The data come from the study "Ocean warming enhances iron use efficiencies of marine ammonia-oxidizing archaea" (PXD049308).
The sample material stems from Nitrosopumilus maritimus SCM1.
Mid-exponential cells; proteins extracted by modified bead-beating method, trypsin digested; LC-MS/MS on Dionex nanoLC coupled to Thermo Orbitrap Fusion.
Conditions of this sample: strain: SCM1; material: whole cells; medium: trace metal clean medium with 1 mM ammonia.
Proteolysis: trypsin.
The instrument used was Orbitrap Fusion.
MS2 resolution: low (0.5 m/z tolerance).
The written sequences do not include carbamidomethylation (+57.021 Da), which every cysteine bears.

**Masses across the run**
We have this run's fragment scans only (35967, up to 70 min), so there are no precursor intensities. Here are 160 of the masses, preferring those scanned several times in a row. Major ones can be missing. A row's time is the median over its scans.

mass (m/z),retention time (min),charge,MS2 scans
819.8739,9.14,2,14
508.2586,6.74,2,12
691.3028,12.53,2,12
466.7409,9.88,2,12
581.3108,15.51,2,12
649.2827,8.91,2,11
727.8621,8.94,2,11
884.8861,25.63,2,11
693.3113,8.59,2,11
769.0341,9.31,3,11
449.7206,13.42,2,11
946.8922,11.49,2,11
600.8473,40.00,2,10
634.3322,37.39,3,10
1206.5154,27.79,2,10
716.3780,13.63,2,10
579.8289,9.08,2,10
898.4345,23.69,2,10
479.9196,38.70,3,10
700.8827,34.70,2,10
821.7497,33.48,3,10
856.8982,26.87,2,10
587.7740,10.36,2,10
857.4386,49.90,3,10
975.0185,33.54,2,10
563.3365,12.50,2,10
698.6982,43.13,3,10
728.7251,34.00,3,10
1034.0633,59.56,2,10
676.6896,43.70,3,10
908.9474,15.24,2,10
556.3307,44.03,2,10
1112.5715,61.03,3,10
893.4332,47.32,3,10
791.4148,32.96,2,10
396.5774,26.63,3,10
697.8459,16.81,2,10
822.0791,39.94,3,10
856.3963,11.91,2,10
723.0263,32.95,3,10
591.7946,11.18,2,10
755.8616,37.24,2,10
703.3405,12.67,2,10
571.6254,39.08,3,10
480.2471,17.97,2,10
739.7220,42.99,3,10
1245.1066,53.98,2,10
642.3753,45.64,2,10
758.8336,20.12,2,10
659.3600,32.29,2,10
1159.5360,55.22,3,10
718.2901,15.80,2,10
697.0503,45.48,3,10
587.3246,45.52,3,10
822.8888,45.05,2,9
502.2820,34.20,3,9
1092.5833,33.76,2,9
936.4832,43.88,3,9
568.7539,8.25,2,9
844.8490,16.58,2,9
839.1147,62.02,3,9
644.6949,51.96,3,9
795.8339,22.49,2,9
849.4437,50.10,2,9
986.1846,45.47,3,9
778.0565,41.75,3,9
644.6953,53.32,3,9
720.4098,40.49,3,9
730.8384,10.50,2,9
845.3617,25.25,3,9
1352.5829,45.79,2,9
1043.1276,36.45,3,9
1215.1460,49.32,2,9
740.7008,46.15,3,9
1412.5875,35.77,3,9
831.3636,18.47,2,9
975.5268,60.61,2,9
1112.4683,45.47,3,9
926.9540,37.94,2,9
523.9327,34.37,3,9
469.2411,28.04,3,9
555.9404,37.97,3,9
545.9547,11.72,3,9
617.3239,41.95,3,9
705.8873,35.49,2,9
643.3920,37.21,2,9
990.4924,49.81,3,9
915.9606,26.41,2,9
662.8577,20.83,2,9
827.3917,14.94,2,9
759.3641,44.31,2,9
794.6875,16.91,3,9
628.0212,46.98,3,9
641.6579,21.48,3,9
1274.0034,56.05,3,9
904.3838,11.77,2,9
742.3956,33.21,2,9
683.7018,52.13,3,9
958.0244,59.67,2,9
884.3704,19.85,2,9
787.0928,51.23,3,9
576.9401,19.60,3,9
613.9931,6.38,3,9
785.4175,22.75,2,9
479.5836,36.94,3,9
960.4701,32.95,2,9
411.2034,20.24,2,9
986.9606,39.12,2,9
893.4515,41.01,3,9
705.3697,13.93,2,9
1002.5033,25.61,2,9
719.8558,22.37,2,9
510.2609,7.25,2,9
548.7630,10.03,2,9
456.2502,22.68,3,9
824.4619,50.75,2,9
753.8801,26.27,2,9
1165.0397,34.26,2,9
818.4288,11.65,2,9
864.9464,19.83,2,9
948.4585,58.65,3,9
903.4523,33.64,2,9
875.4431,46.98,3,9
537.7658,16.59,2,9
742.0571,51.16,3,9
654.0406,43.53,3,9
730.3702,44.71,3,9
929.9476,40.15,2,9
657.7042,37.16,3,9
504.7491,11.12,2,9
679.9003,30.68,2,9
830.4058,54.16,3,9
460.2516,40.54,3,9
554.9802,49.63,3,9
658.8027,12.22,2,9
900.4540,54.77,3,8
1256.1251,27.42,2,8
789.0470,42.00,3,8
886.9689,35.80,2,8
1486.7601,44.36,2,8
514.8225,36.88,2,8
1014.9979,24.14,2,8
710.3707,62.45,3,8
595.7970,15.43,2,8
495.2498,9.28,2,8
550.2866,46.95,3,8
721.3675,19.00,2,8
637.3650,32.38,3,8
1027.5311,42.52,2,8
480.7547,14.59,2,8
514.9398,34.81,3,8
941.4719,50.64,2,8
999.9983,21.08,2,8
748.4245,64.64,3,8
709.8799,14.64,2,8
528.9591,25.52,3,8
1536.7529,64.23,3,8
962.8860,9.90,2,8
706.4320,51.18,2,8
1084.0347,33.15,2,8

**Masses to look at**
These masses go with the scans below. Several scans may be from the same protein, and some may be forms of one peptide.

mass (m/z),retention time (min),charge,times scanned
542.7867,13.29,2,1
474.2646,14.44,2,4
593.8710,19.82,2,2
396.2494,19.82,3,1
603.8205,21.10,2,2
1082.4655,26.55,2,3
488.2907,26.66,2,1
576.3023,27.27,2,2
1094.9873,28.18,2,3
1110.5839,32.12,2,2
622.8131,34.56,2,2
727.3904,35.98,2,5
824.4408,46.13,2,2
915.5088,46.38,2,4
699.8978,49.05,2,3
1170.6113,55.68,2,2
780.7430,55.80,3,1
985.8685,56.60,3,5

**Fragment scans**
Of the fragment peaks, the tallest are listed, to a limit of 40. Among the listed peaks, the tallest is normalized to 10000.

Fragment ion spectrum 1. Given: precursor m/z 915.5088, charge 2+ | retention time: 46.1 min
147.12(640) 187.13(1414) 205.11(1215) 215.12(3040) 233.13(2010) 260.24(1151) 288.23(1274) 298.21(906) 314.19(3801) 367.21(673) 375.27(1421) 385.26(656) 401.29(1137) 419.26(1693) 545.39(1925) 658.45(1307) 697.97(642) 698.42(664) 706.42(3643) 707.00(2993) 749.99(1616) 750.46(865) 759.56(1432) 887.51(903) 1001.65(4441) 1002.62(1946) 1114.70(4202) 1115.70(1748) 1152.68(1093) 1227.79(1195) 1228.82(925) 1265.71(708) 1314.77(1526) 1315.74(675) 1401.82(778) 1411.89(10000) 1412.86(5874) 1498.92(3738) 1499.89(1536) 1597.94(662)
Rank 1: MTVSPSLINQTLGLDLK, probability 0.99
From: phenylalanine--tRNA ligase (Nmar_1488, A9A4T0)
Ions assigned: 147.12 = y1, 260.24 = y2, 375.27 = y3, 545.39 = y5, 658.45 = y6, 759.56 = y7, 887.51 = y8, 1001.65 = y9, 1114.70 = y10, 1227.79 = y11, 1314.77 = y12, 1411.89 = y13, 706.42 = y13 2+, 1498.92 = y14, 749.99 = y14 2+, 1597.94 = y15, 233.13 = b2, 419.26 = b4, 215.12 = b2-H2O, 314.19 = b3-H2O, 401.29 = b4-H2O, 698.42 = b7-H2O, 205.11 = a2, 1002.62 = y9 isotope, 1115.70 = y10 isotope, 1228.82 = y11 isotope, 1315.74 = y12 isotope, 1412.86 = y13 isotope, 1499.89 = y14 isotope

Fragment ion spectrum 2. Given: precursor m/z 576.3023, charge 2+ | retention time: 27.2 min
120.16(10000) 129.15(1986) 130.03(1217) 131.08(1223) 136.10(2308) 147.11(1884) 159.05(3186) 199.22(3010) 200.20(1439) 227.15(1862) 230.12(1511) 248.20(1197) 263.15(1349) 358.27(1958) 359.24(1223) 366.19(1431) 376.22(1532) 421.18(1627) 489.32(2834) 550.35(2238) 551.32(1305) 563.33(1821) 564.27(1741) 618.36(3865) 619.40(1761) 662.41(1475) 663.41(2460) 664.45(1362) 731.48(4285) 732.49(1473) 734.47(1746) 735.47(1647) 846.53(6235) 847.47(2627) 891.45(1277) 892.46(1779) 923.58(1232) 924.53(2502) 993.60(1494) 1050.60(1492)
Rank 1: TGFDLEIQTK, probability 0.99
From: phenylalanine--tRNA ligase (Nmar_1488, A9A4T0)
Ions assigned: 147.11 = y1, 248.20 = y2, 376.22 = y3, 489.32 = y4, 618.36 = y5, 731.48 = y6, 366.19 = y6 2+, 846.53 = y7, 993.60 = y8, 1050.60 = y9, 159.05 = b2, 421.18 = b4, 663.41 = b6, 129.15 = y1-H2O, 230.12 = y2-H2O, 358.27 = y3-H2O, 131.08 = a2, 120.16 = Imm-F, 619.40 = y5 isotope, 664.45 = b6 isotope, 732.49 = y6 isotope, 847.47 = y7 isotope

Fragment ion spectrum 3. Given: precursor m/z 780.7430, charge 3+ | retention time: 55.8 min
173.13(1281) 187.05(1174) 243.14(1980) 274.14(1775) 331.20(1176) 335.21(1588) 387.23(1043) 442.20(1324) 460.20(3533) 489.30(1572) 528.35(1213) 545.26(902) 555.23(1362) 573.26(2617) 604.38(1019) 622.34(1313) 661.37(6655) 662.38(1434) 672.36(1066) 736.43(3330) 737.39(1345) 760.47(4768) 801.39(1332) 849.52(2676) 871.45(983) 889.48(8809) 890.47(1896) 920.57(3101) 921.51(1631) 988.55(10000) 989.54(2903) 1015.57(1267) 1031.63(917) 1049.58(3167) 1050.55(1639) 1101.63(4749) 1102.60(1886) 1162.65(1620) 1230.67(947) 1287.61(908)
Rank 1: SLNQTMIGLGYLEALNSSLTSK, probability 0.90
From: phenylalanine--tRNA ligase (Nmar_1488, A9A4T0)
Ions assigned: 335.21 = y3, 622.34 = y6, 736.43 = y7, 849.52 = y8, 920.57 = y9, 1049.58 = y10, 1162.65 = y11, 1015.57 = b10, 604.38 = y6-H2O, 1031.63 = y10-H2O, 173.13 = a2, 760.47 = a7, 737.39 = y7 isotope, 921.51 = y9 isotope, 1050.55 = y10 isotope

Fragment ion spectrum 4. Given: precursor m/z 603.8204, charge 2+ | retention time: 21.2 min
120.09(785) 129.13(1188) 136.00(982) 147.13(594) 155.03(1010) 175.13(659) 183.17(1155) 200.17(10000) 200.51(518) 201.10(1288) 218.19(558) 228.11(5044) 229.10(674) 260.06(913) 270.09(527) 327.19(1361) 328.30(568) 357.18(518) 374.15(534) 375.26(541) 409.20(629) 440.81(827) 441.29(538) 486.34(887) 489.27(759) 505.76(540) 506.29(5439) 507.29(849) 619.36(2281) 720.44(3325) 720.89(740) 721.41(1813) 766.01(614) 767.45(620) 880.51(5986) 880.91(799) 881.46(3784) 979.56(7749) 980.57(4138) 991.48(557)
Rank 1: NIVCTIPAYR, probability 0.99
From: phenylalanine--tRNA ligase (Nmar_1488, A9A4T0)
Ions assigned: 175.13 = y1, 409.20 = y3, 506.29 = y4, 619.36 = y5, 720.44 = y6, 880.51 = y7, 440.81 = y7 2+, 979.56 = y8, 228.11 = b2, 327.19 = b3, 489.27 = y4-NH3, 200.17 = a2, 136.00 = Imm-Y, 507.29 = y4 isotope, 980.57 = y8 isotope

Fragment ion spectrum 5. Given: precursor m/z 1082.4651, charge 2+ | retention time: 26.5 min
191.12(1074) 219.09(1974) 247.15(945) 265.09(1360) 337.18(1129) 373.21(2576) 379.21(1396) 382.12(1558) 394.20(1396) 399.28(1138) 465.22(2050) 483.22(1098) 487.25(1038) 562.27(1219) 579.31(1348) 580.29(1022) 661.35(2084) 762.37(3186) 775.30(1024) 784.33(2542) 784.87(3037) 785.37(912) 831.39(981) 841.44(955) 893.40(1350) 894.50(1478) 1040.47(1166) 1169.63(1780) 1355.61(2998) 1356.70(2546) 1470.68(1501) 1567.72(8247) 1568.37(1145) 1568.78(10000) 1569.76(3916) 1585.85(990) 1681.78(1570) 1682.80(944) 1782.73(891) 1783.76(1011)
Rank 1: AFYTNPDGEEFMTSSNPEK, probability 0.99
From: Uncharacterized protein (Nmar_1436, A9A3S0)
Ions assigned: 373.21 = y3, 487.25 = y4, 661.35 = y6, 762.37 = y7, 893.40 = y8, 1040.47 = y9, 1169.63 = y10, 1355.61 = y12, 1470.68 = y13, 1567.72 = y14, 784.33 = y14 2+, 1681.78 = y15, 841.44 = y15 2+, 1782.73 = y16, 219.09 = b2, 382.12 = b3, 483.22 = b4, 775.30 = y14-H2O 2+, 465.22 = b4-H2O, 579.31 = b5-H2O, 191.12 = a2, 1356.70 = y12 isotope, 1682.80 = y15 isotope, 1783.76 = y16 isotope

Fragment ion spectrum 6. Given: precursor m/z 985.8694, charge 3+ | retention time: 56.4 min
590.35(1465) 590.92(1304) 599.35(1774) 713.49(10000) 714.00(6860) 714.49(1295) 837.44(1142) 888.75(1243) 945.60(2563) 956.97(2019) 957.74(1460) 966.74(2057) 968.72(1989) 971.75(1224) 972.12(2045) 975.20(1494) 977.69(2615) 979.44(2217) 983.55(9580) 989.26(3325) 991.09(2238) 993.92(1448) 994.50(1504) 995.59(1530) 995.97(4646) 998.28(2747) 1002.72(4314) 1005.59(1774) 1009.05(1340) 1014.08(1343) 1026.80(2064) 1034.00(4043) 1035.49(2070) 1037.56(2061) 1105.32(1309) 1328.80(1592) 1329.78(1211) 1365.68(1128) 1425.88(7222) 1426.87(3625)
Rank 1: MPVIIDANQNTVSFPPIINAAVTTVTTK, probability 0.60
From: phenylalanine--tRNA ligase (Nmar_1488, A9A4T0), if the peptide is right
Ions assigned: 1005.59 = y10, 1328.80 = y13, 1425.88 = y14, 713.49 = y14 2+, 837.44 = b8-NH3, 1365.68 = b13-H2O, 1329.78 = y13 isotope, 1426.87 = y14 isotope

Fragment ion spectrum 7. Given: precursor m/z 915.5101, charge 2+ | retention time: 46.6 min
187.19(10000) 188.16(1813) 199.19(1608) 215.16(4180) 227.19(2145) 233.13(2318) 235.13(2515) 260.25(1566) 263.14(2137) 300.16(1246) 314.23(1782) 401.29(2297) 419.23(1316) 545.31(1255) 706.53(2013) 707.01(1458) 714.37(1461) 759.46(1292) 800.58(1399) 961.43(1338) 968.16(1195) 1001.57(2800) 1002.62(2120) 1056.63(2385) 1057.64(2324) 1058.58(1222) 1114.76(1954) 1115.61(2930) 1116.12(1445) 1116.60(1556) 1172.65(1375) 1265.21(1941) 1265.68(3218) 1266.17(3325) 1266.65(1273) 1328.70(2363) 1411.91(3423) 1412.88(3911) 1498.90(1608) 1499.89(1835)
The same precursor as scan 1 and at about the same time. Shared peaks include scan 1's y2, y5, y7, y9, y10, y13, y13 2+ and y14.
Rank 1: MTVSPSLINQTLGLDLK, probability 0.99
From: phenylalanine--tRNA ligase (Nmar_1488, A9A4T0)
Ions assigned: 260.25 = y2, 545.31 = y5, 759.46 = y7, 1001.57 = y9, 1114.76 = y10, 1411.91 = y13, 706.53 = y13 2+, 1498.90 = y14, 233.13 = b2, 419.23 = b4, 1172.65 = b11, 215.16 = b2-H2O, 314.23 = b3-H2O, 401.29 = b4-H2O, 1002.62 = y9 isotope, 1499.89 = y14 isotope

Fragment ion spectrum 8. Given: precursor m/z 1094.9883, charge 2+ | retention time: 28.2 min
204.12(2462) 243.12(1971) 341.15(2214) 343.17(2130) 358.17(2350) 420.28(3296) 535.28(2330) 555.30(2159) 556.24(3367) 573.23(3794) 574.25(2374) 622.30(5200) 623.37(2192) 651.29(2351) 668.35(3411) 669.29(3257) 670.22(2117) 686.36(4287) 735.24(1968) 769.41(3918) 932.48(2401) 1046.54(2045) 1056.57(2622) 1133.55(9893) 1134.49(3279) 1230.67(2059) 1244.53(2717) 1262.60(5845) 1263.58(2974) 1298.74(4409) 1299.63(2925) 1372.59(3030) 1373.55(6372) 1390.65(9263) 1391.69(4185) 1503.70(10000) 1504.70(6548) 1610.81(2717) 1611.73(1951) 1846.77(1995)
Rank 1: NTQNDIIQESNYFSDSEGK, probability 0.99
From: Uncharacterized protein (Nmar_1436, A9A3S0)
Ions assigned: 204.12 = y2, 420.28 = y4, 535.28 = y5, 622.30 = y6, 769.41 = y7, 932.48 = y8, 1046.54 = y9, 1133.55 = y10, 1262.60 = y11, 1390.65 = y12, 1503.70 = y13, 573.23 = b5, 686.36 = b6, 1056.57 = b9, 1244.53 = y11-H2O, 555.30 = b5-H2O, 556.24 = b5-NH3, 668.35 = b6-H2O, 623.37 = y6 isotope, 1134.49 = y10 isotope, 1263.58 = y11 isotope, 1391.69 = y12 isotope, 1504.70 = y13 isotope

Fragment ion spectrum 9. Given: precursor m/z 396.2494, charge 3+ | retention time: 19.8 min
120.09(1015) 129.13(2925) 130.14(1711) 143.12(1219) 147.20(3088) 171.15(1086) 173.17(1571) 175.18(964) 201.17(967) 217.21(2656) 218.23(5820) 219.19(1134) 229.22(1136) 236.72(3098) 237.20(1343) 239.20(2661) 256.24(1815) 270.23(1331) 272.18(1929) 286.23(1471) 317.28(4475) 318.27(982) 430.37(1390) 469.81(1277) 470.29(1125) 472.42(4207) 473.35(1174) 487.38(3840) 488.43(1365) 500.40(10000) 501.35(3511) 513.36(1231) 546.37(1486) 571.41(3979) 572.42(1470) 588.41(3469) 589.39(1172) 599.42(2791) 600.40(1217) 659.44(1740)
Rank 1: VRPFVTGIVAK, probability 0.99
From: phenylalanine--tRNA ligase (Nmar_1488, A9A4T0)
Ions assigned: 147.20 = y1, 218.23 = y2, 317.28 = y3, 430.37 = y4, 487.38 = y5, 588.41 = y6, 256.24 = b2, 500.40 = b4, 599.42 = b5, 201.17 = y2-NH3, 239.20 = b2-NH3, 120.09 = Imm-F, 488.43 = y5 isotope, 501.35 = b4 isotope, 589.39 = y6 isotope, 600.40 = b5 isotope

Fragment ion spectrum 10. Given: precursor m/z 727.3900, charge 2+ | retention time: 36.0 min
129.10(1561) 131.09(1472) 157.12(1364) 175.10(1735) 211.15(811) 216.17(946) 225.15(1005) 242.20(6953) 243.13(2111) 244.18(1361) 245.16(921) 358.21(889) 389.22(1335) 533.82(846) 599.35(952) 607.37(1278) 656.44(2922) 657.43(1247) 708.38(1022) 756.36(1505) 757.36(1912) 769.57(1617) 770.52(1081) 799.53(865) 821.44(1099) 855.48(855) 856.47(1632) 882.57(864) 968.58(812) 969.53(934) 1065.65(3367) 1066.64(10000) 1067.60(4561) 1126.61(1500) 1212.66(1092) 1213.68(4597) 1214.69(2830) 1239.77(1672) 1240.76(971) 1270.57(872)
Rank 1: IQFPLVYTTTDR, probability 0.99
From: phenylalanine--tRNA ligase (Nmar_1488, A9A4T0)
Ions assigned: 175.10 = y1, 756.36 = y6, 855.48 = y7, 968.58 = y8, 1065.65 = y9, 1212.66 = y10, 242.20 = b2, 389.22 = b3, 599.35 = b5, 157.12 = y1-H2O, 225.15 = b2-NH3

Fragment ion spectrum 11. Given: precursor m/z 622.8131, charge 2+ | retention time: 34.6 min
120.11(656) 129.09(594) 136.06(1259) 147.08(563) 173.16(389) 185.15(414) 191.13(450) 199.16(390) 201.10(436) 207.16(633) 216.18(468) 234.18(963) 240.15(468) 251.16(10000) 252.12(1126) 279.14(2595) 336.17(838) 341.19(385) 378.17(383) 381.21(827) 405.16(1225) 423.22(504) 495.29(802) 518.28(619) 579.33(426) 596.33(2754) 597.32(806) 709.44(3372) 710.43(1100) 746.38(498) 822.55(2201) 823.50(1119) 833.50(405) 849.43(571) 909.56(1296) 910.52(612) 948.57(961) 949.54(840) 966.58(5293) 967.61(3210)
Rank 1: DYGSLLTNFSK, probability 0.99
From: phenylalanine--tRNA ligase (Nmar_1488, A9A4T0)
Ions assigned: 147.08 = y1, 234.18 = y2, 381.21 = y3, 495.29 = y4, 596.33 = y5, 709.44 = y6, 822.55 = y7, 909.56 = y8, 966.58 = y9, 279.14 = b2, 336.17 = b3, 423.22 = b4, 129.09 = y1-H2O, 216.18 = y2-H2O, 579.33 = y5-NH3, 948.57 = y9-H2O, 405.16 = b4-H2O, 518.28 = b5-H2O, 251.16 = a2, 120.11 = Imm-F, 136.06 = Imm-Y, 597.32 = y5 isotope, 710.43 = y6 isotope, 823.50 = y7 isotope, 910.52 = y8 isotope, 967.61 = y9 isotope

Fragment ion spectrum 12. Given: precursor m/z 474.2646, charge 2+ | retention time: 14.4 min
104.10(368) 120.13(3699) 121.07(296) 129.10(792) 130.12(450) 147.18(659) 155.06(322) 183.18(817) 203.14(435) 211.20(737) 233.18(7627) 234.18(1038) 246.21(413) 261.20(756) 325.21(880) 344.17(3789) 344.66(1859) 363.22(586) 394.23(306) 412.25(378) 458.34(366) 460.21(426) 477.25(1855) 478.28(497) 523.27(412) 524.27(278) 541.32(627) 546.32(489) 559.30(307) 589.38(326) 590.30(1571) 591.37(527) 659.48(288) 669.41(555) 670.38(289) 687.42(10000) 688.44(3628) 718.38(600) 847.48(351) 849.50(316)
Rank 1: FIPLNSEK, probability 0.99
From: phenylalanine--tRNA ligase (Nmar_1488, A9A4T0)
Ions assigned: 147.18 = y1, 363.22 = y3, 477.25 = y4, 590.30 = y5, 687.42 = y6, 344.17 = y6 2+, 261.20 = b2, 129.10 = y1-H2O, 460.21 = y4-NH3, 669.41 = y6-H2O, 233.18 = a2, 478.28 = y4 isotope, 591.37 = y5 isotope, 688.44 = y6 isotope

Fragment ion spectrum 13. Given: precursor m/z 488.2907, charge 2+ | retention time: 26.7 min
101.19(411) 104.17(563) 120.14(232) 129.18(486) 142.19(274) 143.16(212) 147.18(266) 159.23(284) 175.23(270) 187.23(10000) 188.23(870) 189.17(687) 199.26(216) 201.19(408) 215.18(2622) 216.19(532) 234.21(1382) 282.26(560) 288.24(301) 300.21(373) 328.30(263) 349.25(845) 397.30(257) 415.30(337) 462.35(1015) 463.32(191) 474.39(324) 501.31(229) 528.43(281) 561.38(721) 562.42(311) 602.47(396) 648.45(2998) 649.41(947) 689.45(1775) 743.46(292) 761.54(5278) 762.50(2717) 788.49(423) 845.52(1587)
Rank 1: TIISVLDSK, probability 0.99
From: phenylalanine--tRNA ligase (Nmar_1488, A9A4T0)
Ions assigned: 147.18 = y1, 234.21 = y2, 349.25 = y3, 462.35 = y4, 561.38 = y5, 648.45 = y6, 761.54 = y7, 215.18 = b2, 328.30 = b3, 415.30 = b4, 129.18 = y1-H2O, 743.46 = y7-H2O, 397.30 = b4-H2O, 187.23 = a2, 300.21 = a3, 463.32 = y4 isotope, 562.42 = y5 isotope, 649.41 = y6 isotope, 762.50 = y7 isotope

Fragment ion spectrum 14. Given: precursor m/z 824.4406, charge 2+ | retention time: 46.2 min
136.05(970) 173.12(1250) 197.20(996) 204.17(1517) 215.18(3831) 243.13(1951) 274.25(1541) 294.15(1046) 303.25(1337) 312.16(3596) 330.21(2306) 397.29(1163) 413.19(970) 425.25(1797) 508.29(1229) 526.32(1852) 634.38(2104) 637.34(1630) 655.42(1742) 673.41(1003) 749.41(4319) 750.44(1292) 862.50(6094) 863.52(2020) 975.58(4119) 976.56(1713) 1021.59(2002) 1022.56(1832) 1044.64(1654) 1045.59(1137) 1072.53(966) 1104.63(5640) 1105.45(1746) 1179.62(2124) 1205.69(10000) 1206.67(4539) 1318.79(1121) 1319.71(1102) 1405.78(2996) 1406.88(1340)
Rank 1: ELSITEILDTTEVGK, probability 0.99
From: phenylalanine--tRNA ligase (Nmar_1488, A9A4T0)
Ions assigned: 204.17 = y2, 303.25 = y3, 634.38 = y6, 749.41 = y7, 862.50 = y8, 975.58 = y9, 1104.63 = y10, 1205.69 = y11, 1318.79 = y12, 1405.78 = y13, 243.13 = b2, 330.21 = b3, 673.41 = b6, 312.16 = b3-H2O, 425.25 = b4-H2O, 526.32 = b5-H2O, 655.42 = b6-H2O, 215.18 = a2, 750.44 = y7 isotope, 863.52 = y8 isotope, 976.56 = y9 isotope, 1105.45 = y10 isotope, 1206.67 = y11 isotope, 1319.71 = y12 isotope, 1406.88 = y13 isotope

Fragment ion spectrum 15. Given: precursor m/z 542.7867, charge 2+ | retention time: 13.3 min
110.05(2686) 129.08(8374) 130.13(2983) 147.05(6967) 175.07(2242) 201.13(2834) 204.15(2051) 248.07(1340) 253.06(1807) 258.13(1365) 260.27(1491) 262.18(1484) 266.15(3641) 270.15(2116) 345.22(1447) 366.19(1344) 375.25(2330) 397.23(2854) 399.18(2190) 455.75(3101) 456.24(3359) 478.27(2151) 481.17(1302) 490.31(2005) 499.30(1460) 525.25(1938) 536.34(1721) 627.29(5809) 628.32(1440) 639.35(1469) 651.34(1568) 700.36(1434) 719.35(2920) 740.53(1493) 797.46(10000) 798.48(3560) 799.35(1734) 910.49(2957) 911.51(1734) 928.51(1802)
Rank 1: SSIGIHDLDK, probability 0.99
From: phenylalanine--tRNA ligase (Nmar_1488, A9A4T0)
Ions assigned: 262.18 = y2, 375.25 = y3, 490.31 = y4, 627.29 = y5, 740.53 = y6, 797.46 = y7, 399.18 = y7 2+, 910.49 = y8, 456.24 = y8 2+, 499.30 = y9 2+, 175.07 = b2, 345.22 = b4, 129.08 = y1-H2O, 270.15 = b3-H2O, 260.27 = a3, 147.05 = a2 or y1, 110.05 = Imm-H, 628.32 = y5 isotope, 798.48 = y7 isotope, 911.51 = y8 isotope

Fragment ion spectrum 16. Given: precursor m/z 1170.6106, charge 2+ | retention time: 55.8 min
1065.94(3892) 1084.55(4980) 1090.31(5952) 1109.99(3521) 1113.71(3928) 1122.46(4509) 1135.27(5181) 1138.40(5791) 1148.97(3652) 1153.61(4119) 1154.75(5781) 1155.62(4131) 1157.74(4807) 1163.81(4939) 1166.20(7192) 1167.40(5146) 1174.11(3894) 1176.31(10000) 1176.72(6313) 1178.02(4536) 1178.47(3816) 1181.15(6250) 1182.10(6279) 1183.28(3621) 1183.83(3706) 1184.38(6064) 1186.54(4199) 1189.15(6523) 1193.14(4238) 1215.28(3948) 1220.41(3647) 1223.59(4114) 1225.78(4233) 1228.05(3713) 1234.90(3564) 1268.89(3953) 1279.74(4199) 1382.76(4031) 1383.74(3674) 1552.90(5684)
Rank 1: SLNQTMIGLGYLEALNSSLTSK, probability 0.60
From: phenylalanine--tRNA ligase (Nmar_1488, A9A4T0), if the peptide is right
Ions assigned: 1382.76 = y13, 1552.90 = y15, 1178.47 = b11, 1383.74 = y13 isotope

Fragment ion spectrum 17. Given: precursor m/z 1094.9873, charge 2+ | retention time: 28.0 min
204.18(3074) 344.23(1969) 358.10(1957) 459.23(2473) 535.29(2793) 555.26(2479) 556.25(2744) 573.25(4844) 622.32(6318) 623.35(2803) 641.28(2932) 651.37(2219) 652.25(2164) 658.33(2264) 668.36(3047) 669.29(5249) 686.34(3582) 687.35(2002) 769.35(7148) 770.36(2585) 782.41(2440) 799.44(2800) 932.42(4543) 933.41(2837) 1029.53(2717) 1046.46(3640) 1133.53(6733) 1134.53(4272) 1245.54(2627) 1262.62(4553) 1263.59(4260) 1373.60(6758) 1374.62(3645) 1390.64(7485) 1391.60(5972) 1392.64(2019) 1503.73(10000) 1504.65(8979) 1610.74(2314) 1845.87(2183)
Same precursor as scan 8 and at about the same time. Recurring here: that scan's y6, y7, y8, y9, y10, y11, y12 and y13.
Rank 1: NTQNDIIQESNYFSDSEGK, probability 0.99
From: Uncharacterized protein (Nmar_1436, A9A3S0)
Ions assigned: 204.18 = y2, 535.29 = y5, 622.32 = y6, 769.35 = y7, 932.42 = y8, 1046.46 = y9, 1133.53 = y10, 1262.62 = y11, 1390.64 = y12, 1503.73 = y13, 1845.87 = y16, 344.23 = b3, 573.25 = b5, 686.34 = b6, 799.44 = b7, 1245.54 = y11-NH3, 1373.60 = y12-NH3, 555.26 = b5-H2O, 556.25 = b5-NH3, 668.36 = b6-H2O, 669.29 = b6-NH3, 782.41 = b7-NH3, 658.33 = a6, 623.35 = y6 isotope, 687.35 = b6 isotope, 770.36 = y7 isotope, 933.41 = y8 isotope, 1134.53 = y10 isotope, 1263.59 = y11 isotope, 1374.62 = y12-NH3 isotope, 1391.60 = y12 isotope, 1504.65 = y13 isotope

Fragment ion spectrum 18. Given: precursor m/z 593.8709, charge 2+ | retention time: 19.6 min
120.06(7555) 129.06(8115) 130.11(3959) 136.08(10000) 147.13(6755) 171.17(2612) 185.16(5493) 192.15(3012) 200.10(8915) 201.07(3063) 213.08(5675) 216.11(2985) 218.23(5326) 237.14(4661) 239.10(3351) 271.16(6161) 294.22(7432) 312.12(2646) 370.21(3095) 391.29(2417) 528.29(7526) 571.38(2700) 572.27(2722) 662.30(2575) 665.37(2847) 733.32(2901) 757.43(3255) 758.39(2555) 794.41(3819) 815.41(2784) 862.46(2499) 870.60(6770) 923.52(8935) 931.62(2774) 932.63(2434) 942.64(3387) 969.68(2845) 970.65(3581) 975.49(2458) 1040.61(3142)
Rank 1: VRPFVTGIVAK, probability 0.99
From: phenylalanine--tRNA ligase (Nmar_1488, A9A4T0)
Ions assigned: 147.13 = y1, 218.23 = y2, 931.62 = y9, 757.43 = b7, 870.60 = b8, 969.68 = b9, 1040.61 = b10, 129.06 = y1-H2O, 200.10 = y2-H2O, 239.10 = b2-NH3, 571.38 = y6-NH3 or a5, 120.06 = Imm-F

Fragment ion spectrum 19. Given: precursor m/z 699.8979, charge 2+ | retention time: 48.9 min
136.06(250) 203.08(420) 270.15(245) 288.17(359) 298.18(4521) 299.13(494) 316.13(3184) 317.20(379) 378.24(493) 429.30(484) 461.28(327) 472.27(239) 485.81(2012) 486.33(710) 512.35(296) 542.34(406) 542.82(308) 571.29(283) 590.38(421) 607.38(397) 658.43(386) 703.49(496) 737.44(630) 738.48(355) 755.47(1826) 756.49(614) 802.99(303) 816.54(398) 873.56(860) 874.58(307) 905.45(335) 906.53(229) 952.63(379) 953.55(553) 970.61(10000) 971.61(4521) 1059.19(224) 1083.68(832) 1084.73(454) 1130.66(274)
Rank 1: DSILPGLLENLSK, probability 0.99
From: phenylalanine--tRNA ligase (Nmar_1488, A9A4T0)
Ions assigned: 461.28 = y4, 590.38 = y5, 703.49 = y6, 816.54 = y7, 873.56 = y8, 970.61 = y9, 485.81 = y9 2+, 1083.68 = y10, 542.34 = y10 2+, 203.08 = b2, 316.13 = b3, 429.30 = b4, 952.63 = y9-H2O, 953.55 = y9-NH3, 298.18 = b3-H2O, 288.17 = a3, 874.58 = y8 isotope, 971.61 = y9 isotope, 1084.73 = y10 isotope

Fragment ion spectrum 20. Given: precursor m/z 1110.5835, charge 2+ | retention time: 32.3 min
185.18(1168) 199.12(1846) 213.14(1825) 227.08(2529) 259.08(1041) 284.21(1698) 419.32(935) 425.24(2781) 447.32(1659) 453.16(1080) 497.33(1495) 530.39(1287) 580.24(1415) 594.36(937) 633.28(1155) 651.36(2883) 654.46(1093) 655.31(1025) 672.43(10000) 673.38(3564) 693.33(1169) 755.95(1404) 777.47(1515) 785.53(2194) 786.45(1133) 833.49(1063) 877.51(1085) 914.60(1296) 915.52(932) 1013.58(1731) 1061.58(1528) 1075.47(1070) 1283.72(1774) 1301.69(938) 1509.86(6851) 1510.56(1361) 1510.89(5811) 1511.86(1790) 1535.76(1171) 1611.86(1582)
Rank 1: VLAYYTPEGNVVEIPNSQVK, probability 0.90
From: Uncharacterized protein (Nmar_1436, A9A3S0)
Ions assigned: 672.43 = y6, 785.53 = y7, 914.60 = y8, 1013.58 = y9, 1283.72 = y12, 1509.86 = y14, 213.14 = b2, 284.21 = b3, 447.32 = b4, 654.46 = y6-H2O, 693.33 = b6-H2O, 185.18 = a2, 419.32 = a4, 673.38 = y6 isotope, 786.45 = y7 isotope, 915.52 = y8 isotope

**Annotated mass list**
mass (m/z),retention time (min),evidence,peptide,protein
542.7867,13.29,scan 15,SSIGIHDLDK,phenylalanine--tRNA ligase (A9A4T0)
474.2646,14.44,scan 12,FIPLNSEK,phenylalanine--tRNA ligase (A9A4T0)
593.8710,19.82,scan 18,VRPFVTGIVAK,phenylalanine--tRNA ligase (A9A4T0)
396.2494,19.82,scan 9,VRPFVTGIVAK,phenylalanine--tRNA ligase (A9A4T0)
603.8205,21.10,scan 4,NIVCTIPAYR,phenylalanine--tRNA ligase (A9A4T0)
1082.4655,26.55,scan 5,AFYTNPDGEEFMTSSNPEK,Uncharacterized protein (A9A3S0)
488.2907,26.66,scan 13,TIISVLDSK,phenylalanine--tRNA ligase (A9A4T0)
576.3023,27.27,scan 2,TGFDLEIQTK,phenylalanine--tRNA ligase (A9A4T0)
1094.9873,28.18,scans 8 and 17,NTQNDIIQESNYFSDSEGK,Uncharacterized protein (A9A3S0)
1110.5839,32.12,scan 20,VLAYYTPEGNVVEIPNSQVK,Uncharacterized protein (A9A3S0)
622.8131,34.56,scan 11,DYGSLLTNFSK,phenylalanine--tRNA ligase (A9A4T0)
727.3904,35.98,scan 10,IQFPLVYTTTDR,phenylalanine--tRNA ligase (A9A4T0)
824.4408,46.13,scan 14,ELSITEILDTTEVGK,phenylalanine--tRNA ligase (A9A4T0)
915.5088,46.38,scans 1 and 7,MTVSPSLINQTLGLDLK,phenylalanine--tRNA ligase (A9A4T0)
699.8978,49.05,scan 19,DSILPGLLENLSK,phenylalanine--tRNA ligase (A9A4T0)
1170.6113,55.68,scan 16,SLNQTMIGLGYLEALNSSLTSK (uncertain),"phenylalanine--tRNA ligase (A9A4T0), if the peptide is right"
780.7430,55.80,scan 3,SLNQTMIGLGYLEALNSSLTSK,phenylalanine--tRNA ligase (A9A4T0)
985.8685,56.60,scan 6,MPVIIDANQNTVSFPPIINAAVTTVTTK (uncertain),"phenylalanine--tRNA ligase (A9A4T0), if the peptide is right"

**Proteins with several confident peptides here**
- Scans 1, 2, 3, 4, 7, 9, 10, 11, 12, 13, 14, 15, 18 and 19: 12 peptides of phenylalanine--tRNA ligase (Nmar_1488, A9A4T0). These scans cover residues 95-105, 135-156, 160-193, 275-291, 312-321, 365-386, 399-407, 416-428 and 481-490 of its 547 residues. Scans 6 and 16 may belong here too.
- Scans 5, 8, 17 and 20: 3 peptides of Uncharacterized protein (Nmar_1436, A9A3S0). These scans cover residues 83-101, 203-221 and 469-488 of its 596 residues.